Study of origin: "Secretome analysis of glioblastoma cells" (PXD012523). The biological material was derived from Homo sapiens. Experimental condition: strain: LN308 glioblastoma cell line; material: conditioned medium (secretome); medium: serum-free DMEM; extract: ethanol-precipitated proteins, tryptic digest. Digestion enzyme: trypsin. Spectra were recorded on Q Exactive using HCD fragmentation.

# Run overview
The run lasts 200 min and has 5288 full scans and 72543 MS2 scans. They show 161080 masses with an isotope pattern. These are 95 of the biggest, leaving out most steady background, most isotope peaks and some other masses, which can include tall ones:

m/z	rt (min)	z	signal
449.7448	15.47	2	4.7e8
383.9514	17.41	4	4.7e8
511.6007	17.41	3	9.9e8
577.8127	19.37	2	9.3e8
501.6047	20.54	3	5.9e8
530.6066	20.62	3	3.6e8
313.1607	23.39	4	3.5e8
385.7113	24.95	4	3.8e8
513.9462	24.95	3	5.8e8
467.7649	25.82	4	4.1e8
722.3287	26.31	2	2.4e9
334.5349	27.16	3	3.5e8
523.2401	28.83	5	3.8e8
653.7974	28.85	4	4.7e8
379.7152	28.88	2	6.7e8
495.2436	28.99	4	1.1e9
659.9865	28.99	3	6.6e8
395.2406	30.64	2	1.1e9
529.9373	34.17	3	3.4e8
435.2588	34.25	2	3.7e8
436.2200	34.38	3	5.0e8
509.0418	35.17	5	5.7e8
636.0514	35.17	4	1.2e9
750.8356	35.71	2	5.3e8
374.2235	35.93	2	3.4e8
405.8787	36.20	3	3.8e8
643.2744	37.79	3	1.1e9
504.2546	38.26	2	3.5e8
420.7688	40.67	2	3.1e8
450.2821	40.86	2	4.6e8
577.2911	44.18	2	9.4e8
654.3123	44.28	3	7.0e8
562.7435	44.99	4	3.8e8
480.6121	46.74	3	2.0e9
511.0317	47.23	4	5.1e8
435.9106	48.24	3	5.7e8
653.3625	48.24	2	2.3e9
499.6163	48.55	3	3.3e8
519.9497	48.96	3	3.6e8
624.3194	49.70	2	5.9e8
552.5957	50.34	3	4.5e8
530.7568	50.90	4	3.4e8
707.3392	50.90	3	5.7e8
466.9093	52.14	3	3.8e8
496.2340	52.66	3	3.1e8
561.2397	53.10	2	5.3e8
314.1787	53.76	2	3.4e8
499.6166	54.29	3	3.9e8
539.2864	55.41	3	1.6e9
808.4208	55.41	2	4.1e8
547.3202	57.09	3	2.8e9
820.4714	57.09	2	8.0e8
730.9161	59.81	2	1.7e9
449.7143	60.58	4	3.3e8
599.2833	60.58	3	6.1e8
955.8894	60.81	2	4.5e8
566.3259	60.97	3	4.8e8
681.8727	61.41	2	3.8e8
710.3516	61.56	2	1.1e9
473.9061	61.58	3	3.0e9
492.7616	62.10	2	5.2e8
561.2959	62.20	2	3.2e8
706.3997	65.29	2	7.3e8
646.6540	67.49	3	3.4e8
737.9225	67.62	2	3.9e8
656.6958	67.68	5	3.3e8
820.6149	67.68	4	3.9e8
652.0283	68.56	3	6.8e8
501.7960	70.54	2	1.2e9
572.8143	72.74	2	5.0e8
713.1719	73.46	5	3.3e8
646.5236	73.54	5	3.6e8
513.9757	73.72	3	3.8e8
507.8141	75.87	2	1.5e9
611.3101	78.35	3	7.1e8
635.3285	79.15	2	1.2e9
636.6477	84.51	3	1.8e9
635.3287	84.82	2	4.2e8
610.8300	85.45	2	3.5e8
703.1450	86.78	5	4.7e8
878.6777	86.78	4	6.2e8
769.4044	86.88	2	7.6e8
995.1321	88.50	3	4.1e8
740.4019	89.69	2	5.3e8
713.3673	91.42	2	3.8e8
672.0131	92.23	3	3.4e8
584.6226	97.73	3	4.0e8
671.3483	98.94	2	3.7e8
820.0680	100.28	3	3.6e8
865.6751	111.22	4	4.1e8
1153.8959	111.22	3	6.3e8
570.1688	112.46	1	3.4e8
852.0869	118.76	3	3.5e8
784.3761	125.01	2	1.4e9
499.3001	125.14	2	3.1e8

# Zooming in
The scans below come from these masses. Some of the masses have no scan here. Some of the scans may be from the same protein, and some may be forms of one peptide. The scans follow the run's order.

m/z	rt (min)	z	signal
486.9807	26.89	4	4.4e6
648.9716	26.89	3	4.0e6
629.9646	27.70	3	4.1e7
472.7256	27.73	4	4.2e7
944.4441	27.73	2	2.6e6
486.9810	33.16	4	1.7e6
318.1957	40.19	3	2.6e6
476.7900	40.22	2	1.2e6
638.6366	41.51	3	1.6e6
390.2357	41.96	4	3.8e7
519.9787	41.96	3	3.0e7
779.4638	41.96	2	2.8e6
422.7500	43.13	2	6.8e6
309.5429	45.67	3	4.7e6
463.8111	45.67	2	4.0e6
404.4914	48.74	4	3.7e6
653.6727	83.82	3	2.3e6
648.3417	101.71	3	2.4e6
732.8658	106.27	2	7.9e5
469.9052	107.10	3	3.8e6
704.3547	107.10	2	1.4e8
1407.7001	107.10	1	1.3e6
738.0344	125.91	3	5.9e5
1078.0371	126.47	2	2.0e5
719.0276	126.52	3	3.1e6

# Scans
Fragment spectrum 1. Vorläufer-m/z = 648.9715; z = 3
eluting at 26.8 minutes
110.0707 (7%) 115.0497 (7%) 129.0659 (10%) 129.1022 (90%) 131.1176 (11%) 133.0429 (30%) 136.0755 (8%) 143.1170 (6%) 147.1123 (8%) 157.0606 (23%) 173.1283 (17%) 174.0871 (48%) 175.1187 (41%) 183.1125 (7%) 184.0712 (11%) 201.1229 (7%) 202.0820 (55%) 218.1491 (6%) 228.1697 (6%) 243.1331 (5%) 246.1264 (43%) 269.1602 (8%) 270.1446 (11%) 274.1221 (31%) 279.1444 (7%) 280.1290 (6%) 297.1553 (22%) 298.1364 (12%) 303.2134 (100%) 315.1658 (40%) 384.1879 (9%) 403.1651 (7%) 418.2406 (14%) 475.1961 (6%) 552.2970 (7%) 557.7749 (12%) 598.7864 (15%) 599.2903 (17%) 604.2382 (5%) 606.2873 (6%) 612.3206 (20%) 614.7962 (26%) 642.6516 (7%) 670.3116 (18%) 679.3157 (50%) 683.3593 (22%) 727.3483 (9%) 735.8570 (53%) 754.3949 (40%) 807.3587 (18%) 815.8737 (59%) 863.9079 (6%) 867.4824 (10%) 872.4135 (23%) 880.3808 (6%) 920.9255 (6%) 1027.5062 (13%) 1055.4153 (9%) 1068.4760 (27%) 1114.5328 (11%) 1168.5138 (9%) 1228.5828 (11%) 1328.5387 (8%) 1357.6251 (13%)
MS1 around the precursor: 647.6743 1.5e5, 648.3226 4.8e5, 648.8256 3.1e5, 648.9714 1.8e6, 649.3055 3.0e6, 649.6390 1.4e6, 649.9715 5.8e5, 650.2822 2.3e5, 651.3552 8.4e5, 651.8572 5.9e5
Ion assignments:
- immonium H, 110.0707
- immonium C(cam), 133.0429
- int. SL-CO, 173.1283
- a2, 174.0871
- y1, 175.1187
- int. SL-H2O, 183.1125
- b2-H2O, 184.0712
- int. SL, 201.1229
- b2, 202.0820
- int. IE, 243.1331
- int. LC(cam)-CO, 246.1264
- int. LC(cam), 274.1221
- b3-H2O, 297.1553
- b3-NH3, 298.1364
- y2, 303.2134
- b3, 315.1658
- int. C(cam)IE, 403.1651
- y3, 418.2406
- b4, 475.1961
- y9^2, 557.7749
- y10-NH3^2, 606.2873
- y4, 612.3206
- y10^2, 614.7962
- y11-H2O^2, 670.3116
- y11^2, 679.3157
- y5, 683.3593
- y12-NH3^2, 727.3483
- y12^2, 735.8570
- y6, 754.3949
- y13-NH3^2, 807.3587
- y13^2, 815.8737
- y14-NH3^2, 863.9079
- y7, 867.4824
- y14^2, 872.4135
- y8, 1027.5062
- y9, 1114.5328
- y10, 1228.5828
- y11, 1357.6251
Possible sequences:
1. NSLC(cam)IENSC(cam)IAAH(cam)DKR - fairly high
Source protein: Transforming growth factor-beta-induced protein ig-h3 (TGFBI, Q15582)

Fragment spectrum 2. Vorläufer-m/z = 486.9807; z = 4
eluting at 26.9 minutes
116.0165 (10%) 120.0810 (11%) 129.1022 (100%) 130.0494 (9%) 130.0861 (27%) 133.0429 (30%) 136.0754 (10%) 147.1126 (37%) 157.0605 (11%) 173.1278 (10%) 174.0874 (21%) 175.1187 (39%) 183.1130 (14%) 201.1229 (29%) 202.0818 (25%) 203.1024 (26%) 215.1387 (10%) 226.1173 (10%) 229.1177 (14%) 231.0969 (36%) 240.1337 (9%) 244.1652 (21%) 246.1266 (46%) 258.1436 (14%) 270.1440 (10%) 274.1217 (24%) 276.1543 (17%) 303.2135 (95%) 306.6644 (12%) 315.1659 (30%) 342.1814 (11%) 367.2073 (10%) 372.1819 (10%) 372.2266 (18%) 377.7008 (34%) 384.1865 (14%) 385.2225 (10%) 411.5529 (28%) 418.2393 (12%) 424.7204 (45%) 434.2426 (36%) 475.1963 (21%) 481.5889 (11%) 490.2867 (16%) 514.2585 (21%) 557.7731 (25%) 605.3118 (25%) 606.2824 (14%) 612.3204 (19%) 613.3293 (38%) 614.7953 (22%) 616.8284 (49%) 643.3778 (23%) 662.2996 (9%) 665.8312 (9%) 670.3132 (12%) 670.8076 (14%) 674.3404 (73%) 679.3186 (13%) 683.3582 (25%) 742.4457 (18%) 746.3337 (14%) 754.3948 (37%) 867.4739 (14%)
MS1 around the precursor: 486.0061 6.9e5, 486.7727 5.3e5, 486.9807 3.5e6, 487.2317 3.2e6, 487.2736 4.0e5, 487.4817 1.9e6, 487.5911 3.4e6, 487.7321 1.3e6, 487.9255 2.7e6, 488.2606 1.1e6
The same neutral mass as scan 1, at another charge and at about the same time. Recurring here: that scan's y3, y4, y5, y6, y7, y9^2, y10^2 and y11^2.
Ion assignments:
- immonium C(cam), 133.0429
- a2, 174.0874
- y1, 175.1187
- b2, 202.0818
- y2, 303.2135
- y4^2, 306.6644
- b3, 315.1659
- y5^2, 342.1814
- y9^3, 372.1819
- y6^2, 377.7008
- y3, 418.2393
- y7^2, 434.2426
- b4, 475.1963
- y8^2, 514.2585
- y9^2, 557.7731
- y10-NH3^2, 606.2824
- y4, 612.3204
- y10^2, 614.7953
- y11-H2O^2, 670.3132
- y11-NH3^2, 670.8076
- y11^2, 679.3186
- y5, 683.3582
- y6, 754.3948
- y7, 867.4739
Possible sequences:
1. NSLC(cam)IENSC(cam)IAAH(cam)DKR - fairly high
Source protein: Transforming growth factor-beta-induced protein ig-h3 (TGFBI, Q15582)

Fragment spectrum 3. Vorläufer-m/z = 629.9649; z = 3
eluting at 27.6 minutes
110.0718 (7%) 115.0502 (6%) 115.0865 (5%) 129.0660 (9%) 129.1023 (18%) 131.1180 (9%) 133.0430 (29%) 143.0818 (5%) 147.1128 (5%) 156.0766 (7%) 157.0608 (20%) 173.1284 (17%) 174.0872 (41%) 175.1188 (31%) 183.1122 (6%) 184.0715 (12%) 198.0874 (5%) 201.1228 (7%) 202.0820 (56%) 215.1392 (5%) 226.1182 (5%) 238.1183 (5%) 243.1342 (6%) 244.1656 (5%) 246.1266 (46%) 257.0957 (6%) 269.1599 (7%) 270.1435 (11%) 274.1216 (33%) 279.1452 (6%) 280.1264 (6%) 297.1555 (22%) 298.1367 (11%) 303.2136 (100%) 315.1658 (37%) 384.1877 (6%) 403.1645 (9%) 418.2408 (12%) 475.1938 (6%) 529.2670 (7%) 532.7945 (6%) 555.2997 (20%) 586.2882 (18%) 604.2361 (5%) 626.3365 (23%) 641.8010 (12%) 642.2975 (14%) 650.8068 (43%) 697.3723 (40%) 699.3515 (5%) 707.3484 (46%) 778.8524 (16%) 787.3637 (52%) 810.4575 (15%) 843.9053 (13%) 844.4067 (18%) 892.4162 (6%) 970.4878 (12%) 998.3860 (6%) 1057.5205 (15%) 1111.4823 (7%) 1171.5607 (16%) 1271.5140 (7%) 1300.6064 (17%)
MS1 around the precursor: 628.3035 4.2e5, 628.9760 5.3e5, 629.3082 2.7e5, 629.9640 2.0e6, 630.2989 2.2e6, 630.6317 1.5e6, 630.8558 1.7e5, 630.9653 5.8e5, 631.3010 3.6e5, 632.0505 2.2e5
Compared with scan 1, the neutral mass is about 57.02 Da lighter. The peaks in common include that scan's b2, b3, b4, y1, y2 and y3. Moved by the same mass: that scan's y4 to 555.2997, y5 to 626.3365, y6 to 697.3723, y7 to 810.4575, y8 to 970.4878.
Ion assignments:
- immonium H, 110.0718
- int. AA-CO, 115.0865
- immonium C(cam), 133.0430
- int. AA, 143.0818
- int. SL-CO, 173.1284
- a2, 174.0872
- y1, 175.1188
- int. SL-H2O, 183.1122
- b2-H2O, 184.0715
- int. SL, 201.1228
- b2, 202.0820
- int. IE-CO, 215.1392
- int. IE, 243.1342
- int. LC(cam)-CO, 246.1266
- int. LC(cam), 274.1216
- b3-H2O, 297.1555
- b3-NH3, 298.1367
- y2, 303.2136
- b3, 315.1658
- int. C(cam)IE, 403.1645
- y3, 418.2408
- b4, 475.1938
- y9^2, 529.2670
- y4, 555.2997
- y10^2, 586.2882
- y5, 626.3365
- y11-H2O^2, 641.8010
- y11-NH3^2, 642.2975
- y11^2, 650.8068
- y6, 697.3723
- y12^2, 707.3484
- y13-NH3^2, 778.8524
- y13^2, 787.3637
- y7, 810.4575
- y14^2, 843.9053
- y14^2 isotope, 844.4067
- y8, 970.4878
- y9, 1057.5205
- y10, 1171.5607
- y11, 1300.6064
Possible sequences:
1. NSLC(cam)IENSC(cam)IAAHDKR - high
Source protein: Transforming growth factor-beta-induced protein ig-h3 (TGFBI, Q15582)

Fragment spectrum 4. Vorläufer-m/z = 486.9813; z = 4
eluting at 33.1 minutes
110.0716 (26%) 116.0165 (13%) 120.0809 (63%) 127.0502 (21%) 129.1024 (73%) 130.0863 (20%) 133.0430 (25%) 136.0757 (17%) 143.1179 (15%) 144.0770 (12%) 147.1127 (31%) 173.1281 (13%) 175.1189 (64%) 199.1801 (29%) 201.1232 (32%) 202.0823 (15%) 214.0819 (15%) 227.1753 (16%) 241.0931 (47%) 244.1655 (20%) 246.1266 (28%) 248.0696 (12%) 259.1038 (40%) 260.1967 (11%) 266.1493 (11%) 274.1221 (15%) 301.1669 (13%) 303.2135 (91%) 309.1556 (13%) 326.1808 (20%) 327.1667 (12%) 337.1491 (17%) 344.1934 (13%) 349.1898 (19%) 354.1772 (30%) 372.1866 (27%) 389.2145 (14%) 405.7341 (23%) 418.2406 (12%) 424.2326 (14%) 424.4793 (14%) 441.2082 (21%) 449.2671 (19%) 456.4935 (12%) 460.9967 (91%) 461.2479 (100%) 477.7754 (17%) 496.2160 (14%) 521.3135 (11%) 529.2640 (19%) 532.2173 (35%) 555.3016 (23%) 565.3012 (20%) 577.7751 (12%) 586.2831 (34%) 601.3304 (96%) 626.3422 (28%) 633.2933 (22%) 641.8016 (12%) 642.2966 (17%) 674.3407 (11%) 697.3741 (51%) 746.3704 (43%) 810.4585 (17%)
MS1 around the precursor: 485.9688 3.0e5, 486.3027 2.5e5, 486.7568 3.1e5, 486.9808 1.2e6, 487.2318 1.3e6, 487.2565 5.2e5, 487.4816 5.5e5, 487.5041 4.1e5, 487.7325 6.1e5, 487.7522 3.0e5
Same precursor as scan 2, but 6 min later. A modification may sit on another residue here, which would move the fragments between the two sites. Recurring here: that scan's y1, y2 and y3.
Ion assignments:
- immonium H, 110.0716
- immonium C(cam), 133.0430
- a1, 144.0770
- y1, 175.1189
- b2-H2O, 241.0931
- b2, 259.1038
- y2, 303.2135
- a3, 344.1934
- y6^2, 349.1898
- b3-H2O, 354.1772
- b3, 372.1866
- y7^2, 405.7341
- y3, 418.2406
- y9^2, 529.2640
- b4, 532.2173
- y4, 555.3016
- y10-NH3^2, 577.7751
- y10^2, 586.2831
- y5, 626.3422
- y11-H2O^2, 641.8016
- y11-NH3^2, 642.2966
- y6, 697.3741
- y7, 810.4585
Possible sequences:
1. (cam)-NSLC(cam)IENSC(cam)IAAHDKR - medium
Source protein: Transforming growth factor-beta-induced protein ig-h3 (TGFBI, Q15582), if the peptide is right

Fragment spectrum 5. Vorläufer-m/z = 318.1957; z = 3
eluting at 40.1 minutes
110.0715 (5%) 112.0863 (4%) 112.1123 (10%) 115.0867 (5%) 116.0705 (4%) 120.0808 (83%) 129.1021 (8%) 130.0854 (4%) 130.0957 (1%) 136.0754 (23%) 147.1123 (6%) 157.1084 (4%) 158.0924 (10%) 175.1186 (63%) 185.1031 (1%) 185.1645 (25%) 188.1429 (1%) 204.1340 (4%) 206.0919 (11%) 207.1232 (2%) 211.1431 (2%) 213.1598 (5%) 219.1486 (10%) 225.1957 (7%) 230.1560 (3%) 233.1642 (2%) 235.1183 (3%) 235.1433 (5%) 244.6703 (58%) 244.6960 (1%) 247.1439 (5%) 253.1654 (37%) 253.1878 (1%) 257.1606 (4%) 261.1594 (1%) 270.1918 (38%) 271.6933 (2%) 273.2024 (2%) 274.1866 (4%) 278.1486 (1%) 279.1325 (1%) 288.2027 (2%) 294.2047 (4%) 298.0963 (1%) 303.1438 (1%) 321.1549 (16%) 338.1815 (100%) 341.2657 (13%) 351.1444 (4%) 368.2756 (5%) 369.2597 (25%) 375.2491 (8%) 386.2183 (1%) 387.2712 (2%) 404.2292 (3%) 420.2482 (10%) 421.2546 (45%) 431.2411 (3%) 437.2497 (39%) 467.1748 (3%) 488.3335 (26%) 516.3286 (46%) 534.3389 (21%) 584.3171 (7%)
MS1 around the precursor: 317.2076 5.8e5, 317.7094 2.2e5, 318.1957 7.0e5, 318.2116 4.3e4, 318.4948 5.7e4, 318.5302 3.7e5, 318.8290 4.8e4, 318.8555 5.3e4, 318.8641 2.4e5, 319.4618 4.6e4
Ion assignments:
- immonium R-NH3, 112.0863
- immonium F, 120.0808
- immonium Y, 136.0754
- y1-H2O, 157.1084
- y1-NH3, 158.0924
- y1, 175.1186
- int. VF-CO, 219.1486
- int. VF, 247.1439
- b2-NH3, 253.1654
- b2, 270.1918
- y2-NH3, 321.1549
- y2, 338.1815
- a3, 341.2657
- b3, 369.2597
- y6^2, 420.2482
- y3, 437.2497
- a4, 488.3335
- b4, 516.3286
- y4, 584.3171
Possible sequences:
1. LRVFVYR - high
Source protein: Transforming growth factor-beta-induced protein ig-h3 (TGFBI, Q15582) (or a close relative)

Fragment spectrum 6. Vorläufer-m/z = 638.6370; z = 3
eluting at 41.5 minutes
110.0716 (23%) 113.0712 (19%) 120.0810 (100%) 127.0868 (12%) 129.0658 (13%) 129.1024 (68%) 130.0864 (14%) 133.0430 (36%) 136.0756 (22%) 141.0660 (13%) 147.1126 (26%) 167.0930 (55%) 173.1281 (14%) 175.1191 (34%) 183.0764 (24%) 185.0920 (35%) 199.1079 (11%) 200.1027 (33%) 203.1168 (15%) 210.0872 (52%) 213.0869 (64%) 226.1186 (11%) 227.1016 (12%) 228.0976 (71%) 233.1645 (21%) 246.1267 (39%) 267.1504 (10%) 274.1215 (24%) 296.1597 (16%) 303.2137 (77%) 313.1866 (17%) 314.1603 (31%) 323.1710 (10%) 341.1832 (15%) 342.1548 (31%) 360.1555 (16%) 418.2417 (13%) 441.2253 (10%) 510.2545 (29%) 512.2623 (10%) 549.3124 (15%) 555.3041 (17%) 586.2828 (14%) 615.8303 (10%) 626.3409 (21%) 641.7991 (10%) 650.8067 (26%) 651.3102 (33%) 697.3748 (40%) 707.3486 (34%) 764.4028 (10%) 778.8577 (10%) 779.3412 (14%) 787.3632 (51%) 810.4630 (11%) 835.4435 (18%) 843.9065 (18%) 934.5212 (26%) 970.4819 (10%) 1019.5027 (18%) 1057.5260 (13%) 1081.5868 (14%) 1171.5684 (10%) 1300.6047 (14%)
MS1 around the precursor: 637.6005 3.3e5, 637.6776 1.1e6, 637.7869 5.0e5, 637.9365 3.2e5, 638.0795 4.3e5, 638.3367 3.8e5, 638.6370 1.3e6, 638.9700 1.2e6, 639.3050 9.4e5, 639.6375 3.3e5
Compared with scan 3, the neutral mass is about 26.02 Da heavier. Shared peaks include scan 3's y9, y10, y10^2, y11, y11^2, y12^2, y13^2 and y14^2. Shifted by that mass: scan 3's b2 to 228.0976, b3 to 341.1832.
Ion assignments:
- immonium H, 110.0716
- a1, 113.0712
- immonium C(cam), 133.0430
- b1, 141.0660
- y1, 175.1191
- a2, 200.1027
- b2-H2O, 210.0872
- b2, 228.0976
- int. LC(cam)-CO, 246.1267
- int. LC(cam), 274.1215
- y2, 303.2137
- a3, 313.1866
- b3-H2O, 323.1710
- b3, 341.1832
- y3, 418.2417
- y4, 555.3041
- y10^2, 586.2828
- y5, 626.3409
- y11-H2O^2, 641.7991
- y11^2, 650.8067
- y11^2 isotope, 651.3102
- y6, 697.3748
- y12^2, 707.3486
- y13-NH3^2, 778.8577
- y13^2, 787.3632
- y7, 810.4630
- y14^2, 843.9065
- y8, 970.4819
- y9, 1057.5260
- y10, 1171.5684
- y11, 1300.6047
Possible sequences:
1. (+26)-NSLC(cam)IENSC(cam)IAAHDKR - fairly high
Source protein: Transforming growth factor-beta-induced protein ig-h3 (TGFBI, Q15582)

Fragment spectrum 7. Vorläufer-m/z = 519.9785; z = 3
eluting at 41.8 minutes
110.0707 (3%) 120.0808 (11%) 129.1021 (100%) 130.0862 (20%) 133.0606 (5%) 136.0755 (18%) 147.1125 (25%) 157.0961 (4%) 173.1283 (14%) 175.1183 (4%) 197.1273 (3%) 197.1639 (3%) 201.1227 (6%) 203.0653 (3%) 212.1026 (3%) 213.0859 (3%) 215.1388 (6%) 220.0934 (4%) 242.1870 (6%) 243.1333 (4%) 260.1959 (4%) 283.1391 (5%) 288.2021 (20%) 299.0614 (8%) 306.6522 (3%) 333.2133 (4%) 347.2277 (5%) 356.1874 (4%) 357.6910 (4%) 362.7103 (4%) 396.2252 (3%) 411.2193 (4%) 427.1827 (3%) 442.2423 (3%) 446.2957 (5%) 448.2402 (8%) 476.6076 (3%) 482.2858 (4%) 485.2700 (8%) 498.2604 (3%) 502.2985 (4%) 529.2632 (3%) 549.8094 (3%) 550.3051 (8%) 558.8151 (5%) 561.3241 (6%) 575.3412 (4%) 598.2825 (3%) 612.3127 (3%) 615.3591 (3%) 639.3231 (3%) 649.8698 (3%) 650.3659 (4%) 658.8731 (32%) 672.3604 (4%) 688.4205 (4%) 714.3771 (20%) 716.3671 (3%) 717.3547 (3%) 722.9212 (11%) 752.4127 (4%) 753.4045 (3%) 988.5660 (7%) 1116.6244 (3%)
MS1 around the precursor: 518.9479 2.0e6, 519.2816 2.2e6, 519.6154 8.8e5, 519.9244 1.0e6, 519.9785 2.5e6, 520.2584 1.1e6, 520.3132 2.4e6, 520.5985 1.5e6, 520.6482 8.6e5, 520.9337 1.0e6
Ion assignments:
- y1-H2O, 129.1021
- y1-NH3, 130.0862
- y1, 147.1125
- y4-NH3^2, 215.1388
- b2, 242.1870
- y2, 260.1959
- y3, 347.2277
- y4, 446.2957
- y13^3, 482.2858
- y10-H2O^2, 549.8094
- y10-NH3^2, 550.3051
- y10^2, 558.8151
- y5, 575.3412
- y11^2, 615.3591
- b12^2, 649.8698
- y12-NH3^2, 650.3659
- y12^2, 658.8731
- y6, 688.4205
- y13^2, 722.9212
- y9, 988.5660
- y10, 1116.6244
Possible sequences:
1. LKSLQGDKLEVSLK - high
Source protein: Transforming growth factor-beta-induced protein ig-h3 (TGFBI, Q15582)

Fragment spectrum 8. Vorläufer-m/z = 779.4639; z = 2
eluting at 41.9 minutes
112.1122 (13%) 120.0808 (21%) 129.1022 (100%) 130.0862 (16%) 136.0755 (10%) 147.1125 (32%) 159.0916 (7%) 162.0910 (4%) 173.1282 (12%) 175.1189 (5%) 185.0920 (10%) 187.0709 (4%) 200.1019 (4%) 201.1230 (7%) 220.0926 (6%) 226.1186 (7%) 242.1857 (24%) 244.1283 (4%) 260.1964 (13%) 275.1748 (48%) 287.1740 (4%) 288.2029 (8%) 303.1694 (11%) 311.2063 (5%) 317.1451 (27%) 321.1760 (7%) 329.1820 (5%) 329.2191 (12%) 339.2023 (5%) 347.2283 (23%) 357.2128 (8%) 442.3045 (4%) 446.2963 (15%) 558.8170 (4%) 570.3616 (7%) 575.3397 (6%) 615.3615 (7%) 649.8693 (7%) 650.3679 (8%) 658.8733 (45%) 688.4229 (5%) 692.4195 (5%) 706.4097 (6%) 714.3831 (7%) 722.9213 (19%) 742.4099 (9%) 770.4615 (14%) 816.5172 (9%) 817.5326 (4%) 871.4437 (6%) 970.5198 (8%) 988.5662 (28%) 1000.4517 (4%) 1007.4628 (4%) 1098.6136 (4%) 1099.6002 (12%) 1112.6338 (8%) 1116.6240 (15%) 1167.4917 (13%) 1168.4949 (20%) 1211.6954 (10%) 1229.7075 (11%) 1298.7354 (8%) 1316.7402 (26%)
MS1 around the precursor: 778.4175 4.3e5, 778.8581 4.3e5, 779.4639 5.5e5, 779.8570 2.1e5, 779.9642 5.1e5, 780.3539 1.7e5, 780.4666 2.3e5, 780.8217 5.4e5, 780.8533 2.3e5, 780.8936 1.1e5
Same neutral mass as scan 7, in a different charge state and at about the same time. Shared peaks include that scan's y5, y6, y9, y10, y10^2, y11^2, y12^2 and y13^2.
Ion assignments:
- y1-H2O, 129.1022
- y1-NH3, 130.0862
- y1, 147.1125
- int. SL-CO, 173.1282
- int. SL, 201.1230
- b2, 242.1857
- int. DK, 244.1283
- y2, 260.1964
- b3-H2O, 311.2063
- int. SLQ, 329.1820
- b3, 329.2191
- y3, 347.2283
- int. DKL, 357.2128
- b4, 442.3045
- y4, 446.2963
- y10^2, 558.8170
- b5, 570.3616
- y5, 575.3397
- y11^2, 615.3615
- b12^2, 649.8693
- b12^2 isotope, 650.3679
- y12^2, 658.8733
- y6, 688.4229
- b13^2, 706.4097
- y13^2, 722.9213
- b7, 742.4099
- p-H2O^2, 770.4615
- y7, 816.5172
- y9, 988.5662
- y10-H2O, 1098.6136
- y10-NH3, 1099.6002
- b10, 1112.6338
- y10, 1116.6240
- b11, 1211.6954
- y11, 1229.7075
- b12, 1298.7354
- y12, 1316.7402
Possible sequences:
1. LKSLQGDKLEVSLK - high
Source protein: Transforming growth factor-beta-induced protein ig-h3 (TGFBI, Q15582)

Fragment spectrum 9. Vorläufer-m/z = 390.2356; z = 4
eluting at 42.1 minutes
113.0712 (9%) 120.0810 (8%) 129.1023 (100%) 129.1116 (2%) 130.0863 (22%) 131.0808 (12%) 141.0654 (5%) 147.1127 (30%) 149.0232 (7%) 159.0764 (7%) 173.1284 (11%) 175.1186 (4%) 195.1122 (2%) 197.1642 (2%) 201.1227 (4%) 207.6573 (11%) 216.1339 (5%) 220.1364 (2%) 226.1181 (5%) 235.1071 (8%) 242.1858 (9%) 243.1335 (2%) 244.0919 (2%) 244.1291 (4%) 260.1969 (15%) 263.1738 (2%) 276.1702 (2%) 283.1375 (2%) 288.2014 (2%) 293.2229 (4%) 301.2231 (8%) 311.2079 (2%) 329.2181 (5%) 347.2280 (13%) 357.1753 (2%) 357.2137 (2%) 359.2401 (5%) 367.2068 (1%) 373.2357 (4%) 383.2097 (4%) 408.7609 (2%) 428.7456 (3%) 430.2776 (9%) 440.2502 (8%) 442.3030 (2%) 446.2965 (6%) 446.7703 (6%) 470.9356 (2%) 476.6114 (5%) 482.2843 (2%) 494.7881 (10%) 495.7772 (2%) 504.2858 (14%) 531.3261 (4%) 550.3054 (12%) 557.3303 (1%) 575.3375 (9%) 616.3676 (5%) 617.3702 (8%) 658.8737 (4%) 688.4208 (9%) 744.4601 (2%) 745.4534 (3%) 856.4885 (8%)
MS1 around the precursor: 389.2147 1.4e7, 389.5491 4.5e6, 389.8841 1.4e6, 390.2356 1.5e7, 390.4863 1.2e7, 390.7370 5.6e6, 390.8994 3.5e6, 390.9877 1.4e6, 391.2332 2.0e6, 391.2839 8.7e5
The same neutral mass as scan 8, in a different charge state and at about the same time. Recurring here: scan 8's b4, y1, y2, y3, y4, y5, y6 and y12^2.
Ion assignments:
- y1-H2O, 129.1023
- y1-NH3, 130.0863
- y1, 147.1127
- b2, 242.1858
- y2, 260.1969
- a3, 301.2231
- b3-H2O, 311.2079
- b3, 329.2181
- y3, 347.2280
- int. DKL, 357.2137
- y7^2, 408.7609
- b4, 442.3030
- y4, 446.2965
- y13^3, 482.2843
- y9^2, 494.7881
- y10-NH3^2, 550.3054
- y5-H2O, 557.3303
- y5, 575.3375
- y12^2, 658.8737
- y6, 688.4208
Possible sequences:
1. LKSLQGDKLEVSLK - high
Source protein: Transforming growth factor-beta-induced protein ig-h3 (TGFBI, Q15582)

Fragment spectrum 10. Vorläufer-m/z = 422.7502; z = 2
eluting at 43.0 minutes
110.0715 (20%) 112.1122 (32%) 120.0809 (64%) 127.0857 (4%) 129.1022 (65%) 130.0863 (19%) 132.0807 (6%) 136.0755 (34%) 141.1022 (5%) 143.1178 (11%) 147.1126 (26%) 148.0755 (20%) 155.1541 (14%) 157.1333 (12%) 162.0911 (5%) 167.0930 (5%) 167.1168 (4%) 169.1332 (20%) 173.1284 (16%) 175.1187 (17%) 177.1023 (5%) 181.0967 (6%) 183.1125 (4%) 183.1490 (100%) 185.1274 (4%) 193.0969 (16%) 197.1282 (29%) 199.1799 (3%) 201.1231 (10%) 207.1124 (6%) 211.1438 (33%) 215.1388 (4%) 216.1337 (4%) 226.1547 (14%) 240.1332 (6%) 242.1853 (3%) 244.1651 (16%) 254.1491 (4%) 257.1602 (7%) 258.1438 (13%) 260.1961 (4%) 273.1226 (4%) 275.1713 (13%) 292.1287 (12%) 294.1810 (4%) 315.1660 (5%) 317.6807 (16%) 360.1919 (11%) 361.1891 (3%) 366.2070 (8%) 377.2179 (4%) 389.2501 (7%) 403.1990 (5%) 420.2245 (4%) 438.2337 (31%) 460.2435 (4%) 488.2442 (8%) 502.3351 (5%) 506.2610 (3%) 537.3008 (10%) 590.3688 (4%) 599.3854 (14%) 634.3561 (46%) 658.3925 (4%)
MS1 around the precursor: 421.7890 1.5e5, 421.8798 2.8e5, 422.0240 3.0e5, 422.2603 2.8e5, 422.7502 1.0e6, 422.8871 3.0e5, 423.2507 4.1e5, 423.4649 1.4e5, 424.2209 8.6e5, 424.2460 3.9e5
Ion assignments:
- a1, 112.1122
- y1-H2O, 129.1022
- y1-NH3, 130.0863
- immonium Y, 136.0755
- y1, 147.1126
- int. PV-CO, 169.1332
- a2, 183.1490
- int. PV, 197.1282
- b2, 211.1438
- y2-H2O, 257.1602
- y2-NH3, 258.1438
- y2, 275.1713
- int. YQ, 292.1287
- y5^2, 317.6807
- int. PVY, 360.1919
- b4-H2O, 389.2501
- y3-H2O, 420.2245
- y3, 438.2337
- y4, 537.3008
- y5, 634.3561
Possible sequences:
1. (+26)-LAPVYQK - fairly high
Source protein: Transforming growth factor-beta-induced protein ig-h3 (TGFBI, Q15582)

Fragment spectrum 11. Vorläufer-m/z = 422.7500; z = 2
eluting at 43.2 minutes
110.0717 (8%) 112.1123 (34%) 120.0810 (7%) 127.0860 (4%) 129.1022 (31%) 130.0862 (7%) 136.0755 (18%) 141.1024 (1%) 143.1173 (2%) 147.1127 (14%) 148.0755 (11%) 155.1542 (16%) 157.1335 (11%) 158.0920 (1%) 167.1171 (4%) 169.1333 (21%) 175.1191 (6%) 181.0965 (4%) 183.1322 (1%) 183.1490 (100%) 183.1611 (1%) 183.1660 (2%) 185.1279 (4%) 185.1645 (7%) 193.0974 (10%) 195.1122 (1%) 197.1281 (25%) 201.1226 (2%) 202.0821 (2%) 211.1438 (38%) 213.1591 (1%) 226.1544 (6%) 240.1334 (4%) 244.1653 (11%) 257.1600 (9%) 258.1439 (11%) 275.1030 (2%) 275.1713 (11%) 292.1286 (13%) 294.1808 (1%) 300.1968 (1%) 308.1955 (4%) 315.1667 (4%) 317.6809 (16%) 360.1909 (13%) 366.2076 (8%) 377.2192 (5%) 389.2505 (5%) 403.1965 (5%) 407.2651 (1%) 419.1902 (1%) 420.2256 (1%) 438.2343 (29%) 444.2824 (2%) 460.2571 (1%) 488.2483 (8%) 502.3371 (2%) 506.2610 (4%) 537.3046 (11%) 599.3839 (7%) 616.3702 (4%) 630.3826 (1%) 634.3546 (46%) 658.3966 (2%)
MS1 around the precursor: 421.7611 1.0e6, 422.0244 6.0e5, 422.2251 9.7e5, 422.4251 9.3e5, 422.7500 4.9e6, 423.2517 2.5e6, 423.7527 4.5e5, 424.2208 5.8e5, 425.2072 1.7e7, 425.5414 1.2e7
The same precursor as scan 10 and at about the same time. Recurring here: scan 10's b2, y1, y2, y3, y4, y5 and y5^2.
Ion assignments:
- a1, 112.1123
- y1-H2O, 129.1022
- y1-NH3, 130.0862
- immonium Y, 136.0755
- y1, 147.1127
- int. PV-CO, 169.1333
- a2, 183.1490
- int. PV, 197.1281
- b2, 211.1438
- y2-H2O, 257.1600
- y2-NH3, 258.1439
- y2, 275.1713
- int. YQ, 292.1286
- b3, 308.1955
- y5^2, 317.6809
- int. PVY, 360.1909
- b4-H2O, 389.2505
- b4, 407.2651
- y3-H2O, 420.2256
- y3, 438.2343
- int. PVYQ, 488.2483
- y4, 537.3046
- y5, 634.3546
Possible sequences:
1. (+26)-LAPVYQK - medium
Source protein: Transforming growth factor-beta-induced protein ig-h3 (TGFBI, Q15582), if the peptide is right

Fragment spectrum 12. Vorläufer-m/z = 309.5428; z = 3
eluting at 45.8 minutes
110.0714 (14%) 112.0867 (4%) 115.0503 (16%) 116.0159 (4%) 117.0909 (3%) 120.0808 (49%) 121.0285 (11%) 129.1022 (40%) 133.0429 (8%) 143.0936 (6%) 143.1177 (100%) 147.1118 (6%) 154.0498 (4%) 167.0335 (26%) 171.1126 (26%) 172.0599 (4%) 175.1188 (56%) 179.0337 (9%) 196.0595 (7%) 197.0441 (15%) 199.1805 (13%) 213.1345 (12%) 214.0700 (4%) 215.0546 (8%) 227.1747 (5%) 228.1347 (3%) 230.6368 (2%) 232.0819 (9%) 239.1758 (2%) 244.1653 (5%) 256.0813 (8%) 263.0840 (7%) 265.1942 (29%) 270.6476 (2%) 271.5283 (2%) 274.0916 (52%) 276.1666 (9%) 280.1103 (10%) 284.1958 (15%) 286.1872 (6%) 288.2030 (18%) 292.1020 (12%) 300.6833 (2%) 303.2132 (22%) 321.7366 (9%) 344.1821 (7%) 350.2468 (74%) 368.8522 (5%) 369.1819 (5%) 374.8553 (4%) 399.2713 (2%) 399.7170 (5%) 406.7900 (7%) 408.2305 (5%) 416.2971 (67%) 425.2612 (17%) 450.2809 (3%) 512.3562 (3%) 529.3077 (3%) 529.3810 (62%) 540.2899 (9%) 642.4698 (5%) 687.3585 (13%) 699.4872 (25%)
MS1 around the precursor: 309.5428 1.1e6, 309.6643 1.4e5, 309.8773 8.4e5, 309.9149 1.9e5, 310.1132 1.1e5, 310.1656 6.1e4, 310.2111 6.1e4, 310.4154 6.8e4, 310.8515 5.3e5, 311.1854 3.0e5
Ion assignments:
- immonium R-NH3, 112.0867
- b2, 115.0503
- y1, 175.1188
- b3, 228.1347
- y4^2, 265.1942
- y7^3, 271.5283
- int. LGL, 284.1958
- y2-NH3, 286.1872
- y2, 303.2132
- y5^2, 321.7366
- y6^2, 350.2468
- y3-NH3, 399.2713
- y7^2, 406.7900
- y3, 416.2971
- y4-NH3, 512.3562
- y4, 529.3810
- y5, 642.4698
- y6, 699.4872
Possible sequences:
1. GGLGLILKR - high
Source protein: 26S proteasome non-ATPase regulatory subunit 10 (PSMD10, O75832)

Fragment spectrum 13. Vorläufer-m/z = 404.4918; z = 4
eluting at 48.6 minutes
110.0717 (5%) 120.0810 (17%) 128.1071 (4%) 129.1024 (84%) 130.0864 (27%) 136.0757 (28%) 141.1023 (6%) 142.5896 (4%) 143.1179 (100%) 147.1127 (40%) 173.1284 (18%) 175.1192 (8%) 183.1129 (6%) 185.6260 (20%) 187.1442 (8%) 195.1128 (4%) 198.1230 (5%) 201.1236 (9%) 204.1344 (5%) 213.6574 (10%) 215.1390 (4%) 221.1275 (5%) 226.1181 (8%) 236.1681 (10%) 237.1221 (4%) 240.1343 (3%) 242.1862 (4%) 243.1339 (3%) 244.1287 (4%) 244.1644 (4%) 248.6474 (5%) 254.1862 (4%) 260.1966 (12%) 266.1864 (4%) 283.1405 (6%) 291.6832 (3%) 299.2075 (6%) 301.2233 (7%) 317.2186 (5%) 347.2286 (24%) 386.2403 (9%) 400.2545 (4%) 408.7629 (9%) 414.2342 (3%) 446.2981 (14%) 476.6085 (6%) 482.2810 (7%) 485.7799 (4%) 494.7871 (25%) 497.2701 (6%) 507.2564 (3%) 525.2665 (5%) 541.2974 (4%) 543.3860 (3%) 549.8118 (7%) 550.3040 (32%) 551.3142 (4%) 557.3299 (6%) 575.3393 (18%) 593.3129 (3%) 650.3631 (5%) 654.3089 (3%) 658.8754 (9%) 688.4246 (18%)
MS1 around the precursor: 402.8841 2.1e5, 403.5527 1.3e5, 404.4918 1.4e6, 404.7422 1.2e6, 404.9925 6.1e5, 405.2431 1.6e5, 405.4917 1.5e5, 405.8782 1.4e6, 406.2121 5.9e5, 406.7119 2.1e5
Compared with scan 7, the neutral mass is about 57.02 Da heavier. The peaks in common include scan 7's y1, y2, y3, y4, y5, y6, y12^2 and y13^3. Shifted by that mass: scan 7's b2 to 299.2075.
Ion assignments:
- y1-H2O, 129.1024
- y1-NH3, 130.0864
- b2-H2O^2, 141.1023
- a1, 143.1179
- y1, 147.1127
- int. SL-CO, 173.1284
- int. SL-H2O, 183.1129
- int. SL, 201.1236
- y4-NH3^2, 215.1390
- y2-H2O, 242.1862
- int. LE, 243.1339
- int. DK, 244.1287
- y2, 260.1966
- b2, 299.2075
- y3, 347.2286
- b3, 386.2403
- y7^2, 408.7629
- int. GDKL, 414.2342
- y4, 446.2981
- y13^3, 482.2810
- y9-H2O^2, 485.7799
- y9^2, 494.7871
- y10-H2O^2, 549.8118
- y10-NH3^2, 550.3040
- y5-H2O, 557.3299
- y5, 575.3393
- y12-NH3^2, 650.3631
- y12^2, 658.8754
- y6, 688.4246
Possible sequences:
1. (cam)-LKSLQGDKLEVSLK - medium
2. LK(cam)SLQGDKLEVSLK - very low
Same sequence; the site is what is uncertain.
Source protein: Transforming growth factor-beta-induced protein ig-h3 (TGFBI, Q15582)

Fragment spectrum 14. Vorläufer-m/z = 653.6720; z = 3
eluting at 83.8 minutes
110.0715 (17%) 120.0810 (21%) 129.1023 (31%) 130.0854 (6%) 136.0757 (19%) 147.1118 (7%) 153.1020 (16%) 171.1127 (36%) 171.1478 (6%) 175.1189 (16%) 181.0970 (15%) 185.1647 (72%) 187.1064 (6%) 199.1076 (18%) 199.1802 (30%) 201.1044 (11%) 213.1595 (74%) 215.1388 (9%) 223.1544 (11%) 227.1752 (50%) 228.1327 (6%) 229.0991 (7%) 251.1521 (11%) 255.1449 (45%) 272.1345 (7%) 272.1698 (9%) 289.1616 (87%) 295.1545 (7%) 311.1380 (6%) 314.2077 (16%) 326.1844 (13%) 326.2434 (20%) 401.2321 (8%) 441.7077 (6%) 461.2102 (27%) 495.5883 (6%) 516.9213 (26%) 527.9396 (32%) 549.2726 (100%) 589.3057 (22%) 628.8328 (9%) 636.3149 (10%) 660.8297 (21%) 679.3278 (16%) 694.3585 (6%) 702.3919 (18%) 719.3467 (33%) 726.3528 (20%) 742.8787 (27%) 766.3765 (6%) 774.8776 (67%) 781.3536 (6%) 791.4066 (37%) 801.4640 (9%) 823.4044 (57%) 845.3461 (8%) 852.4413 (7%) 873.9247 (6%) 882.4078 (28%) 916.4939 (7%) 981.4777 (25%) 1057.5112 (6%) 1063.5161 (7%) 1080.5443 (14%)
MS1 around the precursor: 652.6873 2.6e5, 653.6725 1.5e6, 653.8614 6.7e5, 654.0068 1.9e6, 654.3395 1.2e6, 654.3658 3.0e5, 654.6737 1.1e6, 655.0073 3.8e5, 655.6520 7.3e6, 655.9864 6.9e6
Ion assignments:
- y1, 175.1189
- a2, 185.1647
- b2, 213.1595
- y2-NH3, 272.1345
- y2, 289.1616
- y5^2, 295.1545
- b3, 314.2077
- y7^2, 401.2321
- y4, 461.2102
- y15^3, 549.2726
- y5, 589.3057
- y12-CH4SO^2, 628.8328
- y12^2, 660.8297
- y6, 702.3919
- y13^2, 726.3528
- y14-CH4SO^2, 742.8787
- y14^2, 774.8776
- y15-CH4SO^2, 791.4066
- y7, 801.4640
- y15^2, 823.4044
- y16^2, 873.9247
- y8, 916.4939
- y9, 1063.5161
Possible sequences:
1. VLTPPMGTVM(ox)DVLKGDNR - high
Source protein: Transforming growth factor-beta-induced protein ig-h3 (TGFBI, Q15582)

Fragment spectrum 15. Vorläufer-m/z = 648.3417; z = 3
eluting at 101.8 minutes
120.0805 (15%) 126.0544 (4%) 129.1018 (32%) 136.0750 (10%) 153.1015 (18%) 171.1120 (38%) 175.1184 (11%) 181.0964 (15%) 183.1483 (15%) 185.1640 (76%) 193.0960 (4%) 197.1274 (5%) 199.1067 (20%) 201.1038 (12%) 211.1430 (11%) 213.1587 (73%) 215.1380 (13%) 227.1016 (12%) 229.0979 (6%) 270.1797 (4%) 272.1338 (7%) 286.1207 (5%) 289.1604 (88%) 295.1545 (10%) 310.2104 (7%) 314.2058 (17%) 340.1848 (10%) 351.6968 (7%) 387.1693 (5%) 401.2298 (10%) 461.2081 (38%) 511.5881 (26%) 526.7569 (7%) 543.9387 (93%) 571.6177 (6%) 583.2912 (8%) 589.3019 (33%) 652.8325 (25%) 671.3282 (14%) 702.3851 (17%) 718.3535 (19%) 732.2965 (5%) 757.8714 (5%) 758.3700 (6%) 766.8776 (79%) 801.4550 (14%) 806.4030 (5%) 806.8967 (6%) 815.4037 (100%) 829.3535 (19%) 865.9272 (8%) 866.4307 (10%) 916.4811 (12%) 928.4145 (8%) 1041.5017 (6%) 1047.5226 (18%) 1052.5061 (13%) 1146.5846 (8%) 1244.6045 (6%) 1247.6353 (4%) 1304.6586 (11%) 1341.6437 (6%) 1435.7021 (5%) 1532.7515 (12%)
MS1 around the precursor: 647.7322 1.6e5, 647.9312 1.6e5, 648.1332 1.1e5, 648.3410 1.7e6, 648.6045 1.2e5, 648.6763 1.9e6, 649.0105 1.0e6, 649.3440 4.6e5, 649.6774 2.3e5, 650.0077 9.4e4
Against scan 14, this peptide measures about 15.99 Da lighter. The peaks in common include that scan's y2, y4, y5, y5^2, y6, y7, y7^2 and y8. Moved by the same mass, divided by the ion's charge: that scan's y9 to 1047.5226, y12^2 to 652.8325, y13^2 to 718.3535, y14^2 to 766.8776, y15^2 to 815.4037.
Ion assignments:
- int. TP-CO, 171.1120
- y1, 175.1184
- int. TP-H2O, 181.0964
- a2, 185.1640
- int. LT-H2O, 197.1274
- int. TP, 199.1067
- int. PM-CO, 201.1038
- b2, 213.1587
- int. LT, 215.1380
- int. PM, 229.0979
- y2-NH3, 272.1338
- int. PMG, 286.1207
- y2, 289.1604
- y5^2, 295.1545
- b3, 314.2058
- y6^2, 351.6968
- int. PMGT, 387.1693
- y7^2, 401.2298
- y4, 461.2081
- y15^3, 543.9387
- int. PPMGTV, 583.2912
- y5, 589.3019
- y12^2, 652.8325
- y6, 702.3851
- y13^2, 718.3535
- y14-H2O^2, 757.8714
- y14-NH3^2, 758.3700
- y14^2, 766.8776
- y7, 801.4550
- y15-H2O^2, 806.4030
- y15-NH3^2, 806.8967
- y15^2, 815.4037
- y16^2, 865.9272
- y16^2 isotope, 866.4307
- y8, 916.4811
- y9, 1047.5226
- y10, 1146.5846
- y11, 1247.6353
- y12, 1304.6586
- y13, 1435.7021
- y14, 1532.7515
Possible sequences:
1. VLTPPMGTVMDVLKGDNR - high
Source protein: Transforming growth factor-beta-induced protein ig-h3 (TGFBI, Q15582)

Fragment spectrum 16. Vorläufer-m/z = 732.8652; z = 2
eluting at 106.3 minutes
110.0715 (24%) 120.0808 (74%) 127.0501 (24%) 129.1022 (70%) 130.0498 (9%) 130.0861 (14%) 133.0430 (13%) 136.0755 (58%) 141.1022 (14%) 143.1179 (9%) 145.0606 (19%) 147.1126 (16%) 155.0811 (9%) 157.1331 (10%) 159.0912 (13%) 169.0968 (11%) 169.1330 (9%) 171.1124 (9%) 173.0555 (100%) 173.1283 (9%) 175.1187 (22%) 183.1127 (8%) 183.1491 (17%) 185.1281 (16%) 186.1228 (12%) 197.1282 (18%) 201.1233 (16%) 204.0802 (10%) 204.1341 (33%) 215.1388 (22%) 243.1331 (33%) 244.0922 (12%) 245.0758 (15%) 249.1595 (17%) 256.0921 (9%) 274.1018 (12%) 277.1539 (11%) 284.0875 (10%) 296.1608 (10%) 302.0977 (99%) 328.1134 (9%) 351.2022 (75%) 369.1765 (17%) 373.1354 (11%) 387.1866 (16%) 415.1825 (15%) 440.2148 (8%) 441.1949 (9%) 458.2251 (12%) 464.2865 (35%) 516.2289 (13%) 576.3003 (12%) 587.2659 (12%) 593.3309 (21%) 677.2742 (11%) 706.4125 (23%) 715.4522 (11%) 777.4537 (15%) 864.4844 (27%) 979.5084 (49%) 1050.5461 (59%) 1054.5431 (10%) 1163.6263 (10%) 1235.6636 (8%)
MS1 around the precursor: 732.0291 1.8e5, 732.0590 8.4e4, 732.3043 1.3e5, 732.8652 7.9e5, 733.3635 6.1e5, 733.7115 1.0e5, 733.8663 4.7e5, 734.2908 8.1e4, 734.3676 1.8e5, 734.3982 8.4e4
Ion assignments: -
Possible sequences: none found

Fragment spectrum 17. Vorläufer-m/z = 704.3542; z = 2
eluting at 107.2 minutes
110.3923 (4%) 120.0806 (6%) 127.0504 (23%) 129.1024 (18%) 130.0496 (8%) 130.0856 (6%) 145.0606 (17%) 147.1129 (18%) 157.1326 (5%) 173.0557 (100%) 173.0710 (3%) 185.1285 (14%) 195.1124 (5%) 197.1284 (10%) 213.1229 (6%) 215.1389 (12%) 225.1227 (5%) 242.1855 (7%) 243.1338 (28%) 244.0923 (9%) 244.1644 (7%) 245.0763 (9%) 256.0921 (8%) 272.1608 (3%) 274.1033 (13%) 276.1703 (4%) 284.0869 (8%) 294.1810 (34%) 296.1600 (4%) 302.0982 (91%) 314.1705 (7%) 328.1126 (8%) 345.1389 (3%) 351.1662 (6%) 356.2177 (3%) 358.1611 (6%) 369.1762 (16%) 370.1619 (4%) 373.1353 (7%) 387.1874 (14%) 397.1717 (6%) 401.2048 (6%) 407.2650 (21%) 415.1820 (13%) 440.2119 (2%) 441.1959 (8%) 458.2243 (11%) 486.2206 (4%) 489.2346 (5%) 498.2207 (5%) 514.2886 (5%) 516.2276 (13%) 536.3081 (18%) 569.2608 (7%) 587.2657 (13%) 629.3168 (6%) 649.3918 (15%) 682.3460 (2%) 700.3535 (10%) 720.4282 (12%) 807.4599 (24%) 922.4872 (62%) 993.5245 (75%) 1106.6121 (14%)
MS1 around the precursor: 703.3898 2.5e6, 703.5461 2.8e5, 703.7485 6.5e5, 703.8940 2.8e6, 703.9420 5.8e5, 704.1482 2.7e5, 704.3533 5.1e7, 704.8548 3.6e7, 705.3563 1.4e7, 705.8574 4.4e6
Ion assignments:
- immonium F, 120.0806
- y1-H2O, 129.1024
- y1-NH3, 130.0856
- a2, 145.0606
- y1, 147.1129
- int. LA-CO, 157.1326
- b2, 173.0557
- int. LA, 185.1285
- int. EL-CO, 215.1389
- int. EL-H2O, 225.1227
- int. EL, 243.1338
- int. DE, 245.0763
- int. SAL, 272.1608
- a3, 274.1033
- y2-H2O, 276.1703
- b3-H2O, 284.0869
- y2, 294.1810
- int. ELA-H2O, 296.1600
- b3, 302.0982
- int. ELA, 314.1705
- int. ADSA, 345.1389
- int. LEI, 356.2177
- int. DEL, 358.1611
- a4, 387.1874
- b4-H2O, 397.1717
- int. SALE, 401.2048
- y3, 407.2650
- b4, 415.1820
- a5, 458.2243
- b5, 486.2206
- y4, 536.3081
- y5, 649.3918
- y6, 720.4282
- y7, 807.4599
- y8, 922.4872
- y9, 993.5245
- y10, 1106.6121
Possible sequences:
1. GDELADSALEIFK - high
Source protein: Transforming growth factor-beta-induced protein ig-h3 (TGFBI, Q15582)

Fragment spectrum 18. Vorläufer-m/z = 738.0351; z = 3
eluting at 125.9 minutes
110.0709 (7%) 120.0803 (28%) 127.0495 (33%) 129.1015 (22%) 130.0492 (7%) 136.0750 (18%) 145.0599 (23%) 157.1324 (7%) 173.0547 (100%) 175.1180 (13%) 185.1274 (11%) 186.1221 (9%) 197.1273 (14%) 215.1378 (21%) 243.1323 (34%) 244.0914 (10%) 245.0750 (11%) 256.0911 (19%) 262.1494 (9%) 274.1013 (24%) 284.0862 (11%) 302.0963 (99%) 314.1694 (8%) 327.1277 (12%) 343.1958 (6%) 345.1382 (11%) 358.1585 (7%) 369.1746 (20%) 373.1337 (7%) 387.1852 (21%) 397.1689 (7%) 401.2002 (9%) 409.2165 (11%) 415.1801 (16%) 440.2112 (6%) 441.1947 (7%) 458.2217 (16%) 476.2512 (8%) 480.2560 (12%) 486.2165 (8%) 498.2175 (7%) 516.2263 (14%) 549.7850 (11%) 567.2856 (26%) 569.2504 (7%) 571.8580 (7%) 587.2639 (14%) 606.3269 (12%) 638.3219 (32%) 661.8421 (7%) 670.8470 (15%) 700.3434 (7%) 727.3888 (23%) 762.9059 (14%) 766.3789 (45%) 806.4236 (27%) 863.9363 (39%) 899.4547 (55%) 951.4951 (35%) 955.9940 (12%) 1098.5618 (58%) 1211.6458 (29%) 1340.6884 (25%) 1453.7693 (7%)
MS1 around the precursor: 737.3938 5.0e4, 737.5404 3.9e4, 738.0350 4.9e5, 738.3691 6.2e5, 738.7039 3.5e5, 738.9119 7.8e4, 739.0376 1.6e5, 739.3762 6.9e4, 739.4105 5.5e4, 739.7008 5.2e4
Compared with scan 17, this peptide measures about 804.39 Da heavier. The peaks in common include that scan's b2, b3, b4 and b5. Shifted by that mass: that scan's y1 to 951.4951 (y8 here), y2 to 1098.5618 (y9 here), y3 to 1211.6458 (y10 here), y4 to 1340.6884 (y11 here), y5 to 1453.7693 (y12 here).
Ion assignments:
- immonium F, 120.0803
- a2, 145.0599
- int. LA-CO, 157.1324
- b2, 173.0547
- y1, 175.1180
- int. LA, 185.1274
- int. EL-CO, 215.1378
- int. EL, 243.1323
- int. DE, 245.0750
- y2, 262.1494
- a3, 274.1013
- b3-H2O, 284.0862
- b3, 302.0963
- int. ELA, 314.1694
- int. ADSA, 345.1382
- int. DEL, 358.1585
- a4, 387.1852
- b4-H2O, 397.1689
- int. SALE, 401.2002
- y3, 409.2165
- b4, 415.1801
- a5, 458.2217
- y8^2, 476.2512
- y4, 480.2560
- b5, 486.2165
- y9^2, 549.7850
- y5, 567.2856
- y10^2, 606.3269
- y6, 638.3219
- y11-H2O^2, 661.8421
- y11^2, 670.8470
- y12^2, 727.3888
- y13^2, 762.9059
- y7, 766.3789
- y14^2, 806.4236
- y15^2, 863.9363
- y16^2, 899.4547
- y8, 951.4951
- y17^2, 955.9940
- y9, 1098.5618
- y10, 1211.6458
- y11, 1340.6884
- y12, 1453.7693
Possible sequences:
1. GDELADSALEIFK(cam)QASAFSR - fairly high
Source protein: Transforming growth factor-beta-induced protein ig-h3 (TGFBI, Q15582)

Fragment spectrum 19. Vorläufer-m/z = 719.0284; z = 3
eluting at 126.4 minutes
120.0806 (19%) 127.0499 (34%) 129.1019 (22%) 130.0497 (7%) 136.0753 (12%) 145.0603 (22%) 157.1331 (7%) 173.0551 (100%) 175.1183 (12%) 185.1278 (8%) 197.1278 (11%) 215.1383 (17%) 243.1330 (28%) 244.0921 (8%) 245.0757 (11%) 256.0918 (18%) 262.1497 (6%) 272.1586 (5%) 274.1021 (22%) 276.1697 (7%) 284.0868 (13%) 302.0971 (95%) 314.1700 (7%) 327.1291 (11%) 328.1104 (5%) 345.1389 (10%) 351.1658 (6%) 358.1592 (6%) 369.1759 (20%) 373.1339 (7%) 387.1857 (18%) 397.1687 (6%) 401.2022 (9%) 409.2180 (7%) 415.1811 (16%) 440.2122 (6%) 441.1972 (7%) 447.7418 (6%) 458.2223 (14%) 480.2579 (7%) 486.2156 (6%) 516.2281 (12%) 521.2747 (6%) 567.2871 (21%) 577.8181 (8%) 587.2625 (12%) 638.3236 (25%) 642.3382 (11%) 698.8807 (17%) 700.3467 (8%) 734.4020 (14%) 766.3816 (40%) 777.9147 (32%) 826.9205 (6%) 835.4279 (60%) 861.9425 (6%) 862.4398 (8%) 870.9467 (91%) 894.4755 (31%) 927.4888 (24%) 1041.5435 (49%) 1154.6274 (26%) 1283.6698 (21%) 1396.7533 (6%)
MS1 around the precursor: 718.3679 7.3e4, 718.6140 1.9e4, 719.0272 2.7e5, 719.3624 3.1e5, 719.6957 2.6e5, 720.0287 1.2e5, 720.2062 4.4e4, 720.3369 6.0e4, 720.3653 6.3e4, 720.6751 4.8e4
Against scan 18, this peptide measures about 57.02 Da lighter. Recurring here: scan 18's b5, y1, y2, y3, y4, y5, y6 and y7. Moved by the same mass, divided by the ion's charge: that scan's y8 to 894.4755, y8^2 to 447.7418, y9 to 1041.5435, y9^2 to 521.2747, y10 to 1154.6274.
Ion assignments:
- immonium F, 120.0806
- a2, 145.0603
- int. LA-CO, 157.1331
- b2, 173.0551
- y1, 175.1183
- int. LA, 185.1278
- int. EL-CO, 215.1383
- int. EL, 243.1330
- int. DE, 245.0757
- y2, 262.1497
- int. SAL, 272.1586
- a3, 274.1021
- int. FK, 276.1697
- b3-H2O, 284.0868
- b3, 302.0971
- int. ELA, 314.1700
- int. ADSA, 345.1389
- int. DEL, 358.1592
- a4, 387.1857
- b4-H2O, 397.1687
- int. SALE, 401.2022
- y3, 409.2180
- b4, 415.1811
- y8^2, 447.7418
- a5, 458.2223
- y4, 480.2579
- b5, 486.2156
- y9^2, 521.2747
- y5, 567.2871
- y10^2, 577.8181
- y6, 638.3236
- y11^2, 642.3382
- y12^2, 698.8807
- y13^2, 734.4020
- y7, 766.3816
- y14^2, 777.9147
- y15-NH3^2, 826.9205
- y15^2, 835.4279
- y16-H2O^2, 861.9425
- y16-NH3^2, 862.4398
- y16^2, 870.9467
- y8, 894.4755
- y17^2, 927.4888
- y9, 1041.5435
- y10, 1154.6274
- y11, 1283.6698
- y12, 1396.7533
Possible sequences:
1. GDELADSALEIFKQASAFSR - high
Source protein: Transforming growth factor-beta-induced protein ig-h3 (TGFBI, Q15582)

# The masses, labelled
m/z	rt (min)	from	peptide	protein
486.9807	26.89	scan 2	NSLC(cam)IENSC(cam)IAAH(cam)DKR	TGFBI
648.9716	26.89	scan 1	NSLC(cam)IENSC(cam)IAAH(cam)DKR	TGFBI
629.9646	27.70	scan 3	NSLC(cam)IENSC(cam)IAAHDKR	TGFBI
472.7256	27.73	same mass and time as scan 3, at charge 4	NSLC(cam)IENSC(cam)IAAHDKR	TGFBI
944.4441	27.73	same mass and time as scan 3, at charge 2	NSLC(cam)IENSC(cam)IAAHDKR	TGFBI
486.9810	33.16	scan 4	(cam)-NSLC(cam)IENSC(cam)IAAHDKR (uncertain)	TGFBI, if the peptide is right
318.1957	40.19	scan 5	LRVFVYR	TGFBI (or a close relative)
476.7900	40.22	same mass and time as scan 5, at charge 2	LRVFVYR	TGFBI (or a close relative)
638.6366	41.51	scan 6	(+26)-NSLC(cam)IENSC(cam)IAAHDKR	TGFBI
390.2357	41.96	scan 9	LKSLQGDKLEVSLK	TGFBI
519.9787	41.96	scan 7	LKSLQGDKLEVSLK	TGFBI
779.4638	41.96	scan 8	LKSLQGDKLEVSLK	TGFBI
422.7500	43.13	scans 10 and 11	(+26)-LAPVYQK	TGFBI
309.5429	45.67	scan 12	GGLGLILKR	PSMD10
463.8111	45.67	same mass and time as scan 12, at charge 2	GGLGLILKR	PSMD10
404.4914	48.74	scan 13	(cam)-LKSLQGDKLEVSLK (site uncertain)	TGFBI
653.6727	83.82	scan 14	VLTPPMGTVM(ox)DVLKGDNR	TGFBI
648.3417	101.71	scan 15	VLTPPMGTVMDVLKGDNR	TGFBI
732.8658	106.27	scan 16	unlabelled	-
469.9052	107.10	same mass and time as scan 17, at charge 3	GDELADSALEIFK	TGFBI
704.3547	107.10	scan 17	GDELADSALEIFK	TGFBI
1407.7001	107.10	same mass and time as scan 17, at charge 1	GDELADSALEIFK	TGFBI
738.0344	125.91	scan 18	GDELADSALEIFK(cam)QASAFSR	TGFBI
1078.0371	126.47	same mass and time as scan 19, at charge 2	GDELADSALEIFKQASAFSR	TGFBI
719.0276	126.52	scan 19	GDELADSALEIFKQASAFSR	TGFBI

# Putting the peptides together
- Scans 1, 2, 3, 5, 6, 7, 8, 9, 10, 13, 14, 15, 17, 18 and 19: 7 peptides of Transforming growth factor-beta-induced protein ig-h3 (TGFBI, Q15582). These scans cover residues 463-485, 497-514, 589-602, 643-662 and 670-676 of its 683 residues. 1 of the peptides could also come from a close relative. Scans 4 and 11 may belong here too.